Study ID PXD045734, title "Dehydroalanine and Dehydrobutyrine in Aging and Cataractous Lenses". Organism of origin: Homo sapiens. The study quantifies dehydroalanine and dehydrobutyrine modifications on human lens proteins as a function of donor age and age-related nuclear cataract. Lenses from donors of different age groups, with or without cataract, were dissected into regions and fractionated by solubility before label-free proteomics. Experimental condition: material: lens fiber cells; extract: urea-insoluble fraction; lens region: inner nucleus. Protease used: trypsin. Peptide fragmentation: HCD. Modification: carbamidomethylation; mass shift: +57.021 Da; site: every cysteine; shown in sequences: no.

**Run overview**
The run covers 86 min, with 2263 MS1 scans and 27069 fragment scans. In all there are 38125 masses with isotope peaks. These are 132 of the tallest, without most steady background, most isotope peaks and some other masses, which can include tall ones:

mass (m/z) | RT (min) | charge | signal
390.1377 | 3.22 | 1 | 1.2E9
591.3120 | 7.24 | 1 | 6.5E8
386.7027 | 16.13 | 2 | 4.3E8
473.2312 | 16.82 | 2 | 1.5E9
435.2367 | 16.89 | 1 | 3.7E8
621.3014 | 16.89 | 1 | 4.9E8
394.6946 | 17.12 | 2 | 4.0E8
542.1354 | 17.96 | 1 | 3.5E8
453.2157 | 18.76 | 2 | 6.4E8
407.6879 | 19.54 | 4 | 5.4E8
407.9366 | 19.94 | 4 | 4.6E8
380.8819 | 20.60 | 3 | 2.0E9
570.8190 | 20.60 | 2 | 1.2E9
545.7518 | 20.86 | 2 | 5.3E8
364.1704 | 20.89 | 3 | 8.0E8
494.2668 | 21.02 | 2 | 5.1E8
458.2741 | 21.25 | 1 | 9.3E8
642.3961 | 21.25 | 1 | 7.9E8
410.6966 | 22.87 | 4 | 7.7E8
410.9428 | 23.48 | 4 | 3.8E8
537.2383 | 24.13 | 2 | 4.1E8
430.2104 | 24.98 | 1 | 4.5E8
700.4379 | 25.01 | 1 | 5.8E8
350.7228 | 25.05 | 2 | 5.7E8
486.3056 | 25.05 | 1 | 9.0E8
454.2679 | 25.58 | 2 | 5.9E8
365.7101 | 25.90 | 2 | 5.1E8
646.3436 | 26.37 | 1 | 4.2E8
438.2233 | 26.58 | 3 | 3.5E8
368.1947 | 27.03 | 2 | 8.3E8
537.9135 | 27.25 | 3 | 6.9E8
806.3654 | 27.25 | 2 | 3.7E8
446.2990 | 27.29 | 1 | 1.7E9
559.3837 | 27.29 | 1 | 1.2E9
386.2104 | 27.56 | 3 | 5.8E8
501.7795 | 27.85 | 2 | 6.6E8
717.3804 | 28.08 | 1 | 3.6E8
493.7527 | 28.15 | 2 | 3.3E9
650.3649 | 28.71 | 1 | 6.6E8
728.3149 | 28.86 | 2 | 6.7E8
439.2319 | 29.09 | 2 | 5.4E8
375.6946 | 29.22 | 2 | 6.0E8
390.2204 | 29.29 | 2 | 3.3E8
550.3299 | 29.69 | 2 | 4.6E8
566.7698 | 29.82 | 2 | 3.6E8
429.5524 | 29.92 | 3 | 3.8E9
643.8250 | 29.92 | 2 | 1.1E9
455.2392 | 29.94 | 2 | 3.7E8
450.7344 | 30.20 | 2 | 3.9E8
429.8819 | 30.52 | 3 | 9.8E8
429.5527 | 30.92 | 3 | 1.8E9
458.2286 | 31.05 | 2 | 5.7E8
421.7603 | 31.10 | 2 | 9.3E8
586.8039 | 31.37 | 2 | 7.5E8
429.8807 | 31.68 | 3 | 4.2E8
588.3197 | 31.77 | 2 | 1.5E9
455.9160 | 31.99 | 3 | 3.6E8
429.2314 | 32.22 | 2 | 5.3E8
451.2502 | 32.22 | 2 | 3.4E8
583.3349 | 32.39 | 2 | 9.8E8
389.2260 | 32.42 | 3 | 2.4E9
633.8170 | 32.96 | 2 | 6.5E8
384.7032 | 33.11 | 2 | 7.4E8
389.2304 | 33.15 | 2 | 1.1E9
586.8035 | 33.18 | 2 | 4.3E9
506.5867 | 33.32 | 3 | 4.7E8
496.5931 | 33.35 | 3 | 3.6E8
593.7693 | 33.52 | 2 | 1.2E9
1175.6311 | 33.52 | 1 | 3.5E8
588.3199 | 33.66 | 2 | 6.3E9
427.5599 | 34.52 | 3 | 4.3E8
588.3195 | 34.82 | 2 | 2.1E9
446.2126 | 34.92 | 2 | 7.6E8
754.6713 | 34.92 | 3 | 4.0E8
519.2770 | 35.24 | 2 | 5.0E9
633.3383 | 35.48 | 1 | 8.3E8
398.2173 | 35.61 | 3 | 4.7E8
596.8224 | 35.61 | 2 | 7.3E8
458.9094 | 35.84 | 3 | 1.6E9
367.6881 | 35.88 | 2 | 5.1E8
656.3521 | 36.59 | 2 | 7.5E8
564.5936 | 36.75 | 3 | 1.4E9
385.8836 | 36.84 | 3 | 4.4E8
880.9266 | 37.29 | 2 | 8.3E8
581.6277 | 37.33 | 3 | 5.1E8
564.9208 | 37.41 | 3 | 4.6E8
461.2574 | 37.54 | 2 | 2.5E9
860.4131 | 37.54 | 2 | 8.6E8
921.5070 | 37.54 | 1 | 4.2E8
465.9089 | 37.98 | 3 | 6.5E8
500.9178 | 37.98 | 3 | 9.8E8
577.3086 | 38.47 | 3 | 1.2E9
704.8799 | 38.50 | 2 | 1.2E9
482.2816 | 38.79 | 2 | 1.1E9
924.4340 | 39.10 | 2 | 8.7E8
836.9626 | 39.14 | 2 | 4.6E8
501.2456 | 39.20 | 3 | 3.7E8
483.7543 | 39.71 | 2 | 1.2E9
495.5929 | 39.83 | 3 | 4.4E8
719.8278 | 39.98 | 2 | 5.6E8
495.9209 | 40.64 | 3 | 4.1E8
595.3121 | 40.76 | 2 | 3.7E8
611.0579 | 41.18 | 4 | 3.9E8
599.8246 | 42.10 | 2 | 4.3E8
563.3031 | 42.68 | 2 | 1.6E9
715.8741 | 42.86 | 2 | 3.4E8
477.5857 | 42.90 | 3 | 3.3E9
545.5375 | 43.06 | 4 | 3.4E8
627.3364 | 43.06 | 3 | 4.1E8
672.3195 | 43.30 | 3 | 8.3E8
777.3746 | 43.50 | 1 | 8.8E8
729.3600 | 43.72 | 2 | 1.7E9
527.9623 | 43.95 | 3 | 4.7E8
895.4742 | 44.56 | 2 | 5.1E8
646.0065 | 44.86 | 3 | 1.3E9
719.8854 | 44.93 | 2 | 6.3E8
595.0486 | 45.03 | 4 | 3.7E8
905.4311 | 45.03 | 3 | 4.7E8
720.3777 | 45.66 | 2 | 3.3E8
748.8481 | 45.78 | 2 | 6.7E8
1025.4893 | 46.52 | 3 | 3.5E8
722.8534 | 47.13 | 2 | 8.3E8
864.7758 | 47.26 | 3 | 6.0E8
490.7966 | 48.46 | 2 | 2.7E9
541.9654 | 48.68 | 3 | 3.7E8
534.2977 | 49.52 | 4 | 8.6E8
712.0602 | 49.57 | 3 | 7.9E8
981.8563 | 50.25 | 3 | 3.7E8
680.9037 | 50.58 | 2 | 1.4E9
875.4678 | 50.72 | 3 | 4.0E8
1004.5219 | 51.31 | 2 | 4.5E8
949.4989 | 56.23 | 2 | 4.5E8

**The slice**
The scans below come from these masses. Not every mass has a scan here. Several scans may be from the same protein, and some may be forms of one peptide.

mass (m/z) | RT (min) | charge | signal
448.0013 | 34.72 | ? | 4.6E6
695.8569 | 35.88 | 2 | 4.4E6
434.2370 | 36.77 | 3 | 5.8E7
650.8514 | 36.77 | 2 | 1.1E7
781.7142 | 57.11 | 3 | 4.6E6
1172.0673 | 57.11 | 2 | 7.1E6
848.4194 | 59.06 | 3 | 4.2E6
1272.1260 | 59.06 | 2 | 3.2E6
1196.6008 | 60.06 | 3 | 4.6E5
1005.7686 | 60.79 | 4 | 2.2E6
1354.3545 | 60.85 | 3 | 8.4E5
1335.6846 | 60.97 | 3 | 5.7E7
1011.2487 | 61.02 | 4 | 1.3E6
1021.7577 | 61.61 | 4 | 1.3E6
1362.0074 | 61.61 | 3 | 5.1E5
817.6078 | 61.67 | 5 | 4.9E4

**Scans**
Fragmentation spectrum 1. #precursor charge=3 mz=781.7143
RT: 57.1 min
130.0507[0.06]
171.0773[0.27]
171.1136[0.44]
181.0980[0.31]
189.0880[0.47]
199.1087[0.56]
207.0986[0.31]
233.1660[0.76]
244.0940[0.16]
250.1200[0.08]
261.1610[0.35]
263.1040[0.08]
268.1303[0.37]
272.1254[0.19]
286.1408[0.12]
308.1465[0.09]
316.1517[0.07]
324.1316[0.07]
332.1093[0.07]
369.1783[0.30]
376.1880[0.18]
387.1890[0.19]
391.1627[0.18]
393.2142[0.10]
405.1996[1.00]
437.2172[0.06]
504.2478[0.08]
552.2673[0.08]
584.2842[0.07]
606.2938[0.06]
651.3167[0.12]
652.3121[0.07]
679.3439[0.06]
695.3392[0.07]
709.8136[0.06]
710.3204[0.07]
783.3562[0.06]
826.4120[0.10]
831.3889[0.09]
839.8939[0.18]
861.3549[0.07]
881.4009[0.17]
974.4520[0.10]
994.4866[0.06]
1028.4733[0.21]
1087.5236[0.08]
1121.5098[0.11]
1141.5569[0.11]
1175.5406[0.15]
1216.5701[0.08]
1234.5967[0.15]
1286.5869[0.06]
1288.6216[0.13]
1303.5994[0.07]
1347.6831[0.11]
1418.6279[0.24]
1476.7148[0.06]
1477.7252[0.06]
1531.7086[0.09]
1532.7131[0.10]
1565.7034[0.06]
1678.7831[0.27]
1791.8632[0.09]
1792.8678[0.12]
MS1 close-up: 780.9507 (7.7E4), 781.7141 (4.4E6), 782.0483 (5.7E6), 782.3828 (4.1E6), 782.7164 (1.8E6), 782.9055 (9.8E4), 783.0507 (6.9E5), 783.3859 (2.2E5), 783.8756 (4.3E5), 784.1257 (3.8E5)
Matched peaks:
207.0986,y2 +ST
308.1465,y3 +T
405.1996,y4 +P
552.2673,y5 +F
261.1610,b2 +LF
376.1880,b3 +D
504.2478,b4 +Q
651.3167,b5 +F
1121.5098,b9
1234.5967,b10 +L
1347.6831,b11 +L
1476.7148,b12 +E
1678.7831,b14 +SD
839.8939,b14²⁺
1791.8632,b15 +L
189.0880,y2-H2O
387.1890,y4-H2O
831.3889,b14-NH3²⁺
233.1660,a2
171.1136,internal-PT-CO
181.0980,internal-PT-H2O
199.1087,internal-PT
244.0940,internal-DQ
263.1040,internal-FD
268.1303,internal-PTS-H2O
286.1408,internal-PTS
316.1517,internal-SDL
324.1316,internal-GEH
332.1093,internal-ESD
391.1627,internal-FDQ
437.2172,internal-GEHL
1477.7252,b12 isotope
1792.8678,b15 isotope
Assignment: LFDQFFGEHLLESDLFPTST (confidence 0.99)
Source protein: Alpha-crystallin B chain (CRYAB, P02511)

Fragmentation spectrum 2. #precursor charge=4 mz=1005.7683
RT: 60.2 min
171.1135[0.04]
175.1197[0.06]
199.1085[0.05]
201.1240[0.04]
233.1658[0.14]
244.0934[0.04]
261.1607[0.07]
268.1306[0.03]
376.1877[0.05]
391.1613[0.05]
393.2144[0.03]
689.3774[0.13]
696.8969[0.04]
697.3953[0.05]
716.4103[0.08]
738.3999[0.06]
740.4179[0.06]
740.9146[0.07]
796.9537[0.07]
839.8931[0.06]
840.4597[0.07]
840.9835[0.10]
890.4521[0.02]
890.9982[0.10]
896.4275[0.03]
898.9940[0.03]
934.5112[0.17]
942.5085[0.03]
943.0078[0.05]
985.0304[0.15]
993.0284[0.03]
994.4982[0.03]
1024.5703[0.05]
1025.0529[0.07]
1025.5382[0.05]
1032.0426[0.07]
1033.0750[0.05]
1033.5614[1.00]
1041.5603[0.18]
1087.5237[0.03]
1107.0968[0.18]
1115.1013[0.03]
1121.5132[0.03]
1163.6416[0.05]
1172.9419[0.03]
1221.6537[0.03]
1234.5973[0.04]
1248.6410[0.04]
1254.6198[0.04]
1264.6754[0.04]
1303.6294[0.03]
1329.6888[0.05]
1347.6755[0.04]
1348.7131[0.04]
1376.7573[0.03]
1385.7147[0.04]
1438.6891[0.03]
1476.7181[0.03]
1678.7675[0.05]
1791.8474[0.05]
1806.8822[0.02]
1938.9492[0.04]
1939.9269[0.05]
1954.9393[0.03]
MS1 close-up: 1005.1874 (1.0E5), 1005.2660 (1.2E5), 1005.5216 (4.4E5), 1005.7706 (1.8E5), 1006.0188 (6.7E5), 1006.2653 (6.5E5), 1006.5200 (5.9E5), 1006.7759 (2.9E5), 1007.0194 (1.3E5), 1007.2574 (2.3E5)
Matched peaks:
175.1197,y1 +R
716.4103,y6
696.8969,y11²⁺
740.4179,y12²⁺ +S
796.9537,y13²⁺ +L
840.4597,y14²⁺ +S
890.9982,y15²⁺ +T
934.5112,y16²⁺ +S
985.0304,y17²⁺ +T
1041.5603,y18²⁺ +P[Oxidation]
1115.1013,y19²⁺ +F
1172.9419,y30³⁺
261.1607,b2 +LF
376.1877,b3 +D
1121.5132,b9
1234.5973,b10 +L
1347.6755,b11 +L
1476.7181,b12 +E
1678.7675,b14 +SD
839.8931,b14²⁺
1791.8474,b15 +L
896.4275,b15²⁺
1938.9492,b16 +F
1329.6888,b11-H2O
233.1658,a2
391.1613,internal-FDQ
697.3953,y11²⁺ isotope
740.9146,y12²⁺ isotope
Assignment: LFDQFFGEHLLESDLFP[Oxidation]TSTSLSPFYLRPPSFLR (confidence 0.45); or something unlisted (confidence 0.55)
Source protein: Alpha-crystallin B chain (CRYAB, P02511), if the peptide is right

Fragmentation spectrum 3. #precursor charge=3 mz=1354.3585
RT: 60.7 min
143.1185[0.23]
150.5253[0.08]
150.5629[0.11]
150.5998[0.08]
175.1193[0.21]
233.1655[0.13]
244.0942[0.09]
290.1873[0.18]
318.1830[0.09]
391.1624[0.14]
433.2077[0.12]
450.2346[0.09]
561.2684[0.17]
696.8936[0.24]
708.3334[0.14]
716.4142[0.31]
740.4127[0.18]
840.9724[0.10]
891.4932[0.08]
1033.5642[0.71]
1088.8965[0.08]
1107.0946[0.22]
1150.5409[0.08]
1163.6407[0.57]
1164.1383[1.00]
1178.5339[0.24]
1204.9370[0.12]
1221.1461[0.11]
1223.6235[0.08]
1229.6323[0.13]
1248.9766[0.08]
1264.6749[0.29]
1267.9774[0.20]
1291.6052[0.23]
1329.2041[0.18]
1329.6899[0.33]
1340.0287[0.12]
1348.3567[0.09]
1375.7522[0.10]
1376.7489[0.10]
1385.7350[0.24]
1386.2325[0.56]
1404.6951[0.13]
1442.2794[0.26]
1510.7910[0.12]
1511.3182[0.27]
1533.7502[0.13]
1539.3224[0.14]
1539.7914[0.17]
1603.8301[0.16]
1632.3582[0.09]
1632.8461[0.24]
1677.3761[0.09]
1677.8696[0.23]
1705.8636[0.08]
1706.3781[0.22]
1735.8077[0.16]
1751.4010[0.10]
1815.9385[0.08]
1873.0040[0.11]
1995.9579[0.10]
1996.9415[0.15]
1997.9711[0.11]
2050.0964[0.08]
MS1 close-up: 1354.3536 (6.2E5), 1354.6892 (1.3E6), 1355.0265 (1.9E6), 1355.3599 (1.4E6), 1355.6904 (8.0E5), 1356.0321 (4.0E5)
Matched peaks: no ion series assigned
Assignment: no confident match

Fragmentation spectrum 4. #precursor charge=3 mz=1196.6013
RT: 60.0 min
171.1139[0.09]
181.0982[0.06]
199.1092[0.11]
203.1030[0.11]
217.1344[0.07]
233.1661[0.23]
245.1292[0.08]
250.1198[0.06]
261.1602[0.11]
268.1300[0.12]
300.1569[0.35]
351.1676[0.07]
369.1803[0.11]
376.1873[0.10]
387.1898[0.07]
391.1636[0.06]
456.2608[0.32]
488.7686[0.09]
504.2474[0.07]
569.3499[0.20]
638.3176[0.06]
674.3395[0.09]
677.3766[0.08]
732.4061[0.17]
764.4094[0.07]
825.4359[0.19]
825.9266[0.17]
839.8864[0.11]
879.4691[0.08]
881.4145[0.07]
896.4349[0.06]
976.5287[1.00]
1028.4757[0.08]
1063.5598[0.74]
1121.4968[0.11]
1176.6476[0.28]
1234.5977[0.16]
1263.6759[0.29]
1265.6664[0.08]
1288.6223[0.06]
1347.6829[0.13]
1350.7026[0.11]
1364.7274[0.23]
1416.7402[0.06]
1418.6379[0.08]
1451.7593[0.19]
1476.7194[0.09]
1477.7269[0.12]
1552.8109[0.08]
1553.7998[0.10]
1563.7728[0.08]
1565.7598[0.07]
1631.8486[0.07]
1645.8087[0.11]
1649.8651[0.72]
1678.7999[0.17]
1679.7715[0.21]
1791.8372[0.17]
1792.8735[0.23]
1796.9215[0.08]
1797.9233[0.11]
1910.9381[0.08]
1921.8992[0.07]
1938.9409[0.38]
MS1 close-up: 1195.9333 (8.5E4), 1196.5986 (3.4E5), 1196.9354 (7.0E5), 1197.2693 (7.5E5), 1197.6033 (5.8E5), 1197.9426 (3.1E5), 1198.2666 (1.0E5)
Compared with scan 1, the neutral mass is about 1244.66 Da heavier. Shared peaks include that scan's b3, b4, b9, b10, b11, b12, b14 and b14²⁺. Moved by the same mass: scan 1's y2 to 1451.7593 (y13 here), y3 to 1552.8109 (y14 here), y4 to 1649.8651 (y15 here), y5 to 1796.9215 (y16 here).
Matched peaks:
203.1030,y2 +PS
300.1569,y3 +P
456.2608,y4 +R
569.3499,y5 +L
732.4061,y6 +Y
879.4691,y7 +F
976.5287,y8 +P
488.7686,y8²⁺
1063.5598,y9 +S
1176.6476,y10 +L
1263.6759,y11 +S
1364.7274,y12 +T
1451.7593,y13 +S
1552.8109,y14 +T
1649.8651,y15 +P
825.4359,y15²⁺
1796.9215,y16 +F
261.1602,b2 +LF
376.1873,b3 +D
504.2474,b4 +Q
1121.4968,b9
1234.5977,b10 +L
1347.6829,b11 +L
674.3395,b11²⁺
1476.7194,b12 +E
1563.7728,b13 +S
1678.7999,b14 +D
839.8864,b14²⁺
896.4349,b15²⁺ +L
1938.9409,b16 +F
1631.8486,y15-H2O
1921.8992,b16-NH3
233.1661,a2
1910.9381,a16
171.1139,internal-PT-CO
181.0982,internal-PT-H2O
199.1092,internal-PT
217.1344,internal-FP-CO
245.1292,internal-FP
387.1898,internal-PTST
391.1636,internal-FDQ
677.3766,internal-PFYLR
1477.7269,b12 isotope
1797.9233,y16 isotope
Assignment: LFDQFFGEHLLESDLFPTSTSLSPFYLRPPS (confidence 0.99)
Source protein: Alpha-crystallin B chain (CRYAB, P02511)

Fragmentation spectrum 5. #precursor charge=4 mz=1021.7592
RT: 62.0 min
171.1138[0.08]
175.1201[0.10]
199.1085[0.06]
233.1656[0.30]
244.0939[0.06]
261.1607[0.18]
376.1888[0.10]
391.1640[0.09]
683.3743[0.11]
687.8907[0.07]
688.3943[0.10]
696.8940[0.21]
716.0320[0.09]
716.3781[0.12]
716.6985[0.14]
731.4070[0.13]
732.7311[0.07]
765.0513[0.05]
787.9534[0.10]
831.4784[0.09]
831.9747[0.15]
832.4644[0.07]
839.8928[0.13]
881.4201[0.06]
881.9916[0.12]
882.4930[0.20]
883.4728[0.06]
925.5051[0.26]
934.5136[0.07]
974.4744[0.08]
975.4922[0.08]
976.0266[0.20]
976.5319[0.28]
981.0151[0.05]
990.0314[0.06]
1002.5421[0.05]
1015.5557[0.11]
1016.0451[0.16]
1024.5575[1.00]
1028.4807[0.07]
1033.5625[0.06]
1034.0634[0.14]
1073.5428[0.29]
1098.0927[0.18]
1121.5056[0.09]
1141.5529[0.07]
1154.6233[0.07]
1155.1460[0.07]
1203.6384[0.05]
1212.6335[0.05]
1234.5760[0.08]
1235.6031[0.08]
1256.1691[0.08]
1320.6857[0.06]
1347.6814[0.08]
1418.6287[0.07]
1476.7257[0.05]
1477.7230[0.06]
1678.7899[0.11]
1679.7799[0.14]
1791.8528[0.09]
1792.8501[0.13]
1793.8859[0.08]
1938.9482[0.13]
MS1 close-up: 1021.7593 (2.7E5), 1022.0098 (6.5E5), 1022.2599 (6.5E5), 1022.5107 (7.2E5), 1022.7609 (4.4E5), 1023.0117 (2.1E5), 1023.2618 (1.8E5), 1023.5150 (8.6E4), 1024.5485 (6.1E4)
Against scan 4, the neutral mass is about 496.23 Da heavier. Shared peaks include scan 4's b3, b9, b10, b11, b12, b14, b14²⁺ and b16. Shifted by that mass, divided by the ion's charge: scan 4's y15²⁺ to 1073.5428 (y18²⁺ here).
Matched peaks:
175.1201,y1 +R
696.8940,y11²⁺
974.4744,y16²⁺
1073.5428,y18²⁺ +PT
716.0320,y18³⁺
765.0513,y19³⁺ +F
1203.6384,y20²⁺ +L
261.1607,b2 +LF
376.1888,b3 +D
1121.5056,b9
1234.5760,b10 +L
1347.6814,b11 +L
1476.7257,b12 +E
1678.7899,b14 +SD
839.8928,b14²⁺
1791.8528,b15 +L
1938.9482,b16 +F
687.8907,y11-H2O²⁺
731.4070,y12-H3PO4²⁺
787.9534,y13-H3PO4²⁺
881.9916,y15-H3PO4²⁺
925.5051,y16-H3PO4²⁺
976.0266,y17-H3PO4²⁺
1024.5575,y18-H3PO4²⁺
1098.0927,y19-H3PO4²⁺
1154.6233,y20-H3PO4²⁺
233.1656,a2
171.1138,internal-PT-CO
199.1085,internal-PT
244.0939,internal-DQ
391.1640,internal-FDQ
688.3943,y11-H2O²⁺ isotope
882.4930,y15-H3PO4²⁺ isotope
976.5319,y17-H3PO4²⁺ isotope
1477.7230,b12 isotope
1679.7799,b14 isotope
1792.8501,b15 isotope
Assignment: LFDQFFGEHLLESDLFPTSTSLS[Phospho]PFYLRPPSFLR (confidence 0.80); or LFDQFFGEHLLESDLFPTSTSLSPFYLRPPS[Phospho]FLR (confidence 0.05)
The doubt is over which residue is modified.
Source protein: Alpha-crystallin B chain (CRYAB, P02511)

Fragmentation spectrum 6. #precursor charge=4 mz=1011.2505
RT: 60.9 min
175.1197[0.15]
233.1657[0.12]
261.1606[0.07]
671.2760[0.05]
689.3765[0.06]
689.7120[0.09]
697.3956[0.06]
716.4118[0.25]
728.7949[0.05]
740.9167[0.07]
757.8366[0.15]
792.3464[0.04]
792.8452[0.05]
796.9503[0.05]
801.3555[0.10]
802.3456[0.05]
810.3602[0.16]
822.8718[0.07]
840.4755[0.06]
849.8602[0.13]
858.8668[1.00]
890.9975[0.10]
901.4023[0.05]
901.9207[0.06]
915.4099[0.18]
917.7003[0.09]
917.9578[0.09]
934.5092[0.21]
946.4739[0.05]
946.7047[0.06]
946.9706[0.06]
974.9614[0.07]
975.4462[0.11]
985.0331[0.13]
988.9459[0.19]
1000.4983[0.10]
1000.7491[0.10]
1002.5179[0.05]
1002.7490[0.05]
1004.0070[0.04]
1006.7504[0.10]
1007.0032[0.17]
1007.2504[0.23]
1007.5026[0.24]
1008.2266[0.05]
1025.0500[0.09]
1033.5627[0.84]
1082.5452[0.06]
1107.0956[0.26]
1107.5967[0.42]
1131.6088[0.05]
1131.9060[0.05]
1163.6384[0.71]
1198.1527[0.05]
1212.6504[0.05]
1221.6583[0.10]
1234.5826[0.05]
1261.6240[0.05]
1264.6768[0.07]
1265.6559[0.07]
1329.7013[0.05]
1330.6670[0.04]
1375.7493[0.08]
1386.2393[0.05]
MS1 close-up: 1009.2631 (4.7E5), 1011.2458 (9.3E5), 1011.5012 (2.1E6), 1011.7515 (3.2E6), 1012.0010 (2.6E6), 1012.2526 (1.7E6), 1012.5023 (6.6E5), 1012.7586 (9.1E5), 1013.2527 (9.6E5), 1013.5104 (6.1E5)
Matched peaks:
175.1197,y1 +R
716.4118,y6
796.9503,y13²⁺
840.4755,y14²⁺ +S
890.9975,y15²⁺ +T
934.5092,y16²⁺ +S
985.0331,y17²⁺ +T
1033.5627,y18²⁺ +P
689.3765,y18³⁺
1107.0956,y19²⁺ +F
1163.6384,y20²⁺ +L
1264.6768,y22²⁺ +SD
261.1606,b2 +LF
757.8366,b12²⁺
801.3555,b13²⁺ +S
858.8668,b14²⁺ +D
915.4099,b15²⁺ +L
988.9459,b16²⁺ +F
1375.7493,y11-NH3
1025.0500,y18-NH3²⁺
792.3464,b13-H2O²⁺
792.8452,b13-NH3²⁺
849.8602,b14-H2O²⁺
233.1657,a2
1006.7504,parent-H2O⁴⁺
1007.0032,parent-NH3⁴⁺
689.7120,y18³⁺ isotope
1007.2504,parent-NH3⁴⁺ isotope
1007.5026,parent-NH3⁴⁺ 2nd isotope
1107.5967,y19²⁺ isotope
Assignment: LFDQFFGEHLLESDLFPTSTSLSPFYLRPPSFLR, carrying a calcium ion in place of two protons (+37.947 Da) at an undetermined site (confidence 0.40); or something unlisted (confidence 0.60)
Source protein: Alpha-crystallin B chain (CRYAB, P02511), if the peptide is right

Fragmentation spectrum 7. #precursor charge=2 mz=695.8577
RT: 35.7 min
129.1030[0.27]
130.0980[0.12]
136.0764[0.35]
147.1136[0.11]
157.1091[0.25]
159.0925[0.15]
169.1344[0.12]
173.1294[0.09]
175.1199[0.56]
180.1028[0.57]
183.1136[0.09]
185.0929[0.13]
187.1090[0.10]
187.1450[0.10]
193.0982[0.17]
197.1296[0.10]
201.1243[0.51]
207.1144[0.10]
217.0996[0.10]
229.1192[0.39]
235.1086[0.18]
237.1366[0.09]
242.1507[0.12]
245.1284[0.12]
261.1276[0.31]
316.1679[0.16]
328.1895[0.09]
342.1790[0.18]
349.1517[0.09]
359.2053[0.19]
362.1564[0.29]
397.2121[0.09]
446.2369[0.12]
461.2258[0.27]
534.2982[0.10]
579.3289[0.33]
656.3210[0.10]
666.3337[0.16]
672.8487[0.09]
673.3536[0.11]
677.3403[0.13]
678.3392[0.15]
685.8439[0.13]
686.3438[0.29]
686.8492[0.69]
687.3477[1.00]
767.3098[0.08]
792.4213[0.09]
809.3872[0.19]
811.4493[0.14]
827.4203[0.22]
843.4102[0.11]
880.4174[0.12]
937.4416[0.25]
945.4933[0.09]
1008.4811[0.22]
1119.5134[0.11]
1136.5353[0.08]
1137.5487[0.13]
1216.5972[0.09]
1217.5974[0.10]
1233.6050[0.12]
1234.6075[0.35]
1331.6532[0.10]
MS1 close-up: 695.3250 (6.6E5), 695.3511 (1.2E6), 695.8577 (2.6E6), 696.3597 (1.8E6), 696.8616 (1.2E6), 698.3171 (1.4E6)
Matched peaks:
175.1199,y1 +R
359.2053,y3 +PS
446.2369,y4 +S
843.4102,y7 +PFH[Oxidation]
1137.5487,y9 +FF
1234.6075,y10 +P
792.4213,b6
1216.5972,b10
157.1091,y1-H2O
245.1284,y2-NH3
342.1790,y3-NH3
237.1366,b2-NH3
686.8492,parent-H2O²⁺
687.3477,parent-NH3²⁺
1217.5974,b10 isotope
Assignment: RPFFPFH[Oxidation]SPSR (confidence 0.70); or something unlisted (confidence 0.30)
Source protein: Alpha-crystallin B chain (CRYAB, P02511), if the peptide is right

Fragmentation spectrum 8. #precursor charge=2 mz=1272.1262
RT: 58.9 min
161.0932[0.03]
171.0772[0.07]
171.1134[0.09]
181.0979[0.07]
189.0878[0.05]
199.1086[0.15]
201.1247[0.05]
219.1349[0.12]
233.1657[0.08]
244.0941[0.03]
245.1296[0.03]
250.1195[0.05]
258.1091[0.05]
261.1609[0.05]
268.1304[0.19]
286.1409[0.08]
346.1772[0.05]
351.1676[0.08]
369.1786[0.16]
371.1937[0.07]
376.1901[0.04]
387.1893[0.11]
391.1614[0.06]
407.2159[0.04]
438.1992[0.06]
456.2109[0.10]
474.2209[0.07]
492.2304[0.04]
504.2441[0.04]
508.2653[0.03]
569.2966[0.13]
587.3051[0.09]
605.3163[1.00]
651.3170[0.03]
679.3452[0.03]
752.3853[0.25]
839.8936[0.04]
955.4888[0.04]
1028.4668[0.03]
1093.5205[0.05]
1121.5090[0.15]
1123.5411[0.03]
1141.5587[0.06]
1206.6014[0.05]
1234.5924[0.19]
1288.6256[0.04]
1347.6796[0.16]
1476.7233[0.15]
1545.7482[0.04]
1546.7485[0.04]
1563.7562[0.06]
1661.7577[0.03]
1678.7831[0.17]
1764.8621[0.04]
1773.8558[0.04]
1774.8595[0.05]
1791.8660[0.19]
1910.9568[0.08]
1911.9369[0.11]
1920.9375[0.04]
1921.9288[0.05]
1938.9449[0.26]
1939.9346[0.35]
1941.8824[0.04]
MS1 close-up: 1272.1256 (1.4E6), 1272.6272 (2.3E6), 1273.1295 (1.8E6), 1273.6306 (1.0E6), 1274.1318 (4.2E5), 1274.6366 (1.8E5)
Against scan 1, this peptide measures about 200.12 Da heavier. Shared peaks include scan 1's b5, b9, b10, b11, b12, b14, b14²⁺ and b15. Shifted by that mass: that scan's y2 to 407.2159 (y4 here), y3 to 508.2653 (y5 here), y4 to 605.3163 (y6 here), y5 to 752.3853 (y7 here).
Matched peaks:
219.1349,y2 +SL
407.2159,y4 +ST
508.2653,y5 +T
605.3163,y6 +P
752.3853,y7 +F
261.1609,b2 +LF
376.1901,b3 +D
504.2441,b4 +Q
651.3170,b5 +F
1121.5090,b9
1234.5924,b10 +L
1347.6796,b11 +L
1476.7233,b12 +E
1563.7562,b13 +S
1678.7831,b14 +D
839.8936,b14²⁺
1791.8660,b15 +L
1938.9449,b16 +F
201.1247,y2-H2O
587.3051,y6-H2O
1545.7482,b13-H2O
1661.7577,b14-NH3
1773.8558,b15-H2O
1920.9375,b16-H2O
233.1657,a2
1093.5205,a9
1206.6014,a10
161.0932,internal-TS-CO
171.0772,internal-TS-H2O
171.1134,internal-PT-CO
181.0979,internal-PT-H2O
189.0878,internal-TS
199.1086,internal-PT
244.0941,internal-DQ
245.1296,internal-FP
268.1304,internal-PTS-H2O
286.1409,internal-PTS
346.1772,internal-FPT
387.1893,internal-PTST
391.1614,internal-FDQ
474.2209,internal-PTSTS
1546.7485,b13-H2O isotope
1774.8595,b15-H2O isotope
1921.9288,b16-H2O isotope
1939.9346,b16 isotope
Assignment: LFDQFFGEHLLESDLFPTSTSL (confidence 0.99)
Source protein: Alpha-crystallin B chain (CRYAB, P02511)

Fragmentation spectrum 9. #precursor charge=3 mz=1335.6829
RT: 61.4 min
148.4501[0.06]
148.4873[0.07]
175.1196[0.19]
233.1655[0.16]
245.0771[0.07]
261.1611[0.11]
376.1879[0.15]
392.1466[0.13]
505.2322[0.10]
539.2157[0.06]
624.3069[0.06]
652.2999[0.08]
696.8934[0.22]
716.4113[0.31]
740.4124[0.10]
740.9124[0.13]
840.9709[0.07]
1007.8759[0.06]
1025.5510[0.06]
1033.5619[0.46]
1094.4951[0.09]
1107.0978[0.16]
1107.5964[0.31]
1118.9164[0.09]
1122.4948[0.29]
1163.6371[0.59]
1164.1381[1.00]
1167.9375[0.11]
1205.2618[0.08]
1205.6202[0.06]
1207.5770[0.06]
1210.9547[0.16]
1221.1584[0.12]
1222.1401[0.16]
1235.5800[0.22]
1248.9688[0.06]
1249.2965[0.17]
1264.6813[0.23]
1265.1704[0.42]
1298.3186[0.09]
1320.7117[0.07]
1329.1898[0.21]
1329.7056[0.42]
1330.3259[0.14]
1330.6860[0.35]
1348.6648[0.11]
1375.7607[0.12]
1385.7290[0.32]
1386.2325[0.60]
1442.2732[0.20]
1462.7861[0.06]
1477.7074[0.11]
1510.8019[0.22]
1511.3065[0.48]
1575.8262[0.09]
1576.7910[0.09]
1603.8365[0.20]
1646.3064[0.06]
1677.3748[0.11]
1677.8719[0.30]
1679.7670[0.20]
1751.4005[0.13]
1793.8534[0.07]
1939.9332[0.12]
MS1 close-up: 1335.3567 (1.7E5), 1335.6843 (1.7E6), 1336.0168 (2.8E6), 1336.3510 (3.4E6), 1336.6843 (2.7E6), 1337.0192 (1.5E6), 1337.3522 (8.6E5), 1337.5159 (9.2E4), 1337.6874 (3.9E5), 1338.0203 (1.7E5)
Matched peaks:
175.1196,y1 +R
716.4113,y6
696.8934,y11²⁺
740.4124,y12²⁺ +S
1033.5619,y18²⁺
1107.0978,y19²⁺ +F
1163.6371,y20²⁺ +L
1221.1584,y21²⁺ +D
1329.1898,y23²⁺ +ES
1385.7290,y24²⁺ +L
1442.2732,y25²⁺ +L
1510.8019,y26²⁺ +H
1603.8365,y28²⁺ +GE
1677.3748,y29²⁺ +F
1248.9688,y32³⁺ +DQ[Deamidated]F
261.1611,b2 +LF
376.1879,b3 +D
505.2322,b4 +Q[Deamidated]
652.2999,b5 +F
1122.4948,b9
1235.5800,b10 +L
1348.6648,b11 +L
1477.7074,b12 +E
1679.7670,b14 +SD
1939.9332,b16 +LF
1375.7607,y11-NH3
1462.7861,y12-NH3
233.1655,a2
624.3069,a5
1094.4951,a9
1207.5770,a10
245.0771,internal-DQ[Deamidated]
392.1466,internal-FDQ[Deamidated]
539.2157,internal-FDQ[Deamidated]F
740.9124,y12²⁺ isotope
1107.5964,y19²⁺ isotope
1164.1381,y20²⁺ isotope
1249.2965,y32³⁺ isotope
1386.2325,y24²⁺ isotope
1511.3065,y26²⁺ isotope
1677.8719,y29²⁺ isotope
Assignment: LFDQ[Deamidated]FFGEHLLESDLFPTSTSLSPFYLRPPSFLR (confidence 0.98)
Source protein: Alpha-crystallin B chain (CRYAB, P02511)

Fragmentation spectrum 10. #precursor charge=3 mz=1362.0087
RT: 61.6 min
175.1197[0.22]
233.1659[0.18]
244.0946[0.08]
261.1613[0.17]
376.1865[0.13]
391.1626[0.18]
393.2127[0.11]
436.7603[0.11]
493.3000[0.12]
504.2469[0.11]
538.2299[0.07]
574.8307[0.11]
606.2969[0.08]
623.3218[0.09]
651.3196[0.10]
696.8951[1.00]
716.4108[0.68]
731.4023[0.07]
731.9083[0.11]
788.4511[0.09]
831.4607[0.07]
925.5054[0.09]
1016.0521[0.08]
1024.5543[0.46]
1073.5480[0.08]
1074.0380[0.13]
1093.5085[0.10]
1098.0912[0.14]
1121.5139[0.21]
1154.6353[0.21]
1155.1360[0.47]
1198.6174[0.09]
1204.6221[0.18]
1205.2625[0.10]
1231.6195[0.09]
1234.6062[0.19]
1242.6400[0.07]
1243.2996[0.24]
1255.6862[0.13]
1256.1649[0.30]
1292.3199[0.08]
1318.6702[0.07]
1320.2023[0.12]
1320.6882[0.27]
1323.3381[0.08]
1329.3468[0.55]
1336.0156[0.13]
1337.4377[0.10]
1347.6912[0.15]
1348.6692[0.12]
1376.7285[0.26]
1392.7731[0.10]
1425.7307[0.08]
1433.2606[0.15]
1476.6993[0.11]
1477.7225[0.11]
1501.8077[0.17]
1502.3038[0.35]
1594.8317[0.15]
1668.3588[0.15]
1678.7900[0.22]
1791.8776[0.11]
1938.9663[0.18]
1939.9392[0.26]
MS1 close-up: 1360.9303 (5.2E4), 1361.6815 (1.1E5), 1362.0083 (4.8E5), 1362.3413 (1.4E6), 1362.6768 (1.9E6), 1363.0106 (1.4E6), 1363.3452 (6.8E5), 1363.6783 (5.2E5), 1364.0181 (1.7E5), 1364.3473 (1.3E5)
Relative to scan 9, this peptide measures about 78.98 Da heavier. Recurring here: that scan's b2, b3, y1, y6 and y11²⁺.
Matched peaks:
175.1197,y1 +R
716.4108,y6
436.7603,y7²⁺ +R
493.3000,y8²⁺ +L
574.8307,y9²⁺ +Y
1392.7731,y11 +PF
696.8951,y11²⁺
1073.5480,y18²⁺
1425.7307,y24²⁺
261.1613,b2 +LF
376.1865,b3 +D
504.2469,b4 +Q
651.3196,b5 +F
1121.5139,b9
1234.6062,b10 +L
1347.6912,b11 +L
1476.6993,b12 +E
1678.7900,b14 +SD
1791.8776,b15 +L
731.4023,y12-H3PO4²⁺
831.4607,y14-H3PO4²⁺
925.5054,y16-H3PO4²⁺
1024.5543,y18-H3PO4²⁺
1098.0912,y19-H3PO4²⁺
1154.6353,y20-H3PO4²⁺
1320.2023,y23-H3PO4²⁺
1376.7285,y24-H3PO4²⁺
1433.2606,y25-H3PO4²⁺
1501.8077,y26-H3PO4²⁺
1594.8317,y28-H3PO4²⁺
1668.3588,y29-H3PO4²⁺
233.1659,a2
623.3218,a5
1093.5085,a9
1329.3468,parent-H3PO4³⁺
244.0946,internal-DQ
391.1626,internal-FDQ
538.2299,internal-FDQF
731.9083,y12-H3PO4²⁺ isotope
1155.1360,y20-H3PO4²⁺ isotope
1502.3038,y26-H3PO4²⁺ isotope
Assignment: LFDQFFGEHLLESDLFPTSTSLS[Phospho]PFYLRPPSFLR (confidence 0.95)
Source protein: Alpha-crystallin B chain (CRYAB, P02511)

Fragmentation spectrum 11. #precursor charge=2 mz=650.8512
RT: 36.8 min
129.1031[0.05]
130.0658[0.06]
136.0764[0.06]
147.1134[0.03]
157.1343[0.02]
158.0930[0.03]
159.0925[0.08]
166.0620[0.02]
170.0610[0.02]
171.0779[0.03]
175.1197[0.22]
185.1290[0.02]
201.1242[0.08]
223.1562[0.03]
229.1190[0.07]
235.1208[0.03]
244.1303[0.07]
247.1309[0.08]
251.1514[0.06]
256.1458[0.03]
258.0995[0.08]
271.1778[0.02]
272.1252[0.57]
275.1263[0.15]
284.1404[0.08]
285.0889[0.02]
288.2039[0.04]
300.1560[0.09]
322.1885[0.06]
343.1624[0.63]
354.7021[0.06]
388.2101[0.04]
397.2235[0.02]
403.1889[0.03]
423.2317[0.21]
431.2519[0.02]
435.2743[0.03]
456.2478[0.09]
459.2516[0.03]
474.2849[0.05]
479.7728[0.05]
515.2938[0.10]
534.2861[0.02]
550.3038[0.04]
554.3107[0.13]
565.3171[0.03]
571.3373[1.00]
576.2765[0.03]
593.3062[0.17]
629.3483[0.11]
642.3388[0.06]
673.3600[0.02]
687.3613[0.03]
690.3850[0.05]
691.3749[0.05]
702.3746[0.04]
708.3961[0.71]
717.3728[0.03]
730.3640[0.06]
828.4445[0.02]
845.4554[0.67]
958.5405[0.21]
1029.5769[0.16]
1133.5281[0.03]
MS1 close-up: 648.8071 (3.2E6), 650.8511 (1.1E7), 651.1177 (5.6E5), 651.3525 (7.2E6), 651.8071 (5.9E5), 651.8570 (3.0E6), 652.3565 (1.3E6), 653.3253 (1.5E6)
Matched peaks:
175.1197,y1 +R
288.2039,y2 +I
474.2849,y3 +W
571.3373,y4 +P
708.3961,y5 +H
354.7021,y5²⁺
845.4554,y6 +H
423.2317,y6²⁺
958.5405,y7 +I
479.7728,y7²⁺
1029.5769,y8 +A
515.2938,y8²⁺
272.1252,b2 +[Carbamyl]-DI
343.1624,b3 +A
456.2478,b4 +I
593.3062,b5 +H
730.3640,b6 +H
158.0930,y1-NH3
271.1778,y2-NH3
554.3107,y4-NH3
691.3749,y5-NH3
244.1303,a2
702.3746,a6
642.3388,parent-NH3²⁺
157.1343,internal-IA-CO
185.1290,internal-IA
223.1562,internal-IH-CO
235.1208,internal-HP
247.1309,internal-HH-CO
251.1514,internal-IH
256.1458,internal-PW-CO
275.1263,internal-HH
284.1404,internal-PW
322.1885,internal-AIH
388.2101,internal-IHH
397.2235,internal-PWI
435.2743,internal-IAIH
459.2516,internal-AIHH
534.2861,internal-HPWI
159.0925,Imm-W
Assignment: [Carbamyl]-DIAIHHPWIR (confidence 0.90)
Source protein: Alpha-crystallin B chain (CRYAB, P02511)

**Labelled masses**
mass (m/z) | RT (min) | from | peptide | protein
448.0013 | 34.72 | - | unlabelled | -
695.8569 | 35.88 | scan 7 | RPFFPFH[Oxidation]SPSR (uncertain) | CRYAB, if the peptide is right
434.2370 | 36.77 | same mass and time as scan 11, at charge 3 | [Carbamyl]-DIAIHHPWIR | CRYAB
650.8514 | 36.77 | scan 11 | [Carbamyl]-DIAIHHPWIR | CRYAB
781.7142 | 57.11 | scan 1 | LFDQFFGEHLLESDLFPTST | CRYAB
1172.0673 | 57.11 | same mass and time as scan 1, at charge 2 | LFDQFFGEHLLESDLFPTST | CRYAB
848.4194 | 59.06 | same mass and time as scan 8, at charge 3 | LFDQFFGEHLLESDLFPTSTSL | CRYAB
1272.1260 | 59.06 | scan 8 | LFDQFFGEHLLESDLFPTSTSL | CRYAB
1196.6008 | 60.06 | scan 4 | LFDQFFGEHLLESDLFPTSTSLSPFYLRPPS | CRYAB
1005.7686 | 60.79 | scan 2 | LFDQFFGEHLLESDLFP[Oxidation]TSTSLSPFYLRPPSFLR (only a guess) | CRYAB, if the peptide is right
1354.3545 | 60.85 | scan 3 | unlabelled | -
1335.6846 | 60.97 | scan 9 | LFDQ[Deamidated]FFGEHLLESDLFPTSTSLSPFYLRPPSFLR | CRYAB
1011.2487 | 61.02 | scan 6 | LFDQFFGEHLLESDLFPTSTSLSPFYLRPPSFLR + a calcium ion in place of two protons (+37.947 Da) (site open) (only a guess) | CRYAB, if the peptide is right
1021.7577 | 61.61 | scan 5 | LFDQFFGEHLLESDLFPTSTSLS[Phospho]PFYLRPPSFLR (site uncertain) | CRYAB
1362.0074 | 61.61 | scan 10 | LFDQFFGEHLLESDLFPTSTSLS[Phospho]PFYLRPPSFLR | CRYAB
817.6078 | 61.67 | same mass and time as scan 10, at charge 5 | LFDQFFGEHLLESDLFPTSTSLS[Phospho]PFYLRPPSFLR | CRYAB

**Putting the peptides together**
- Scans 1, 4, 5, 8, 9, 10 and 11: 5 peptides of Alpha-crystallin B chain (CRYAB, P02511). These scans cover residues 2-11 and 23-56 of its 175 residues. Scans 2, 6 and 7 may belong here too.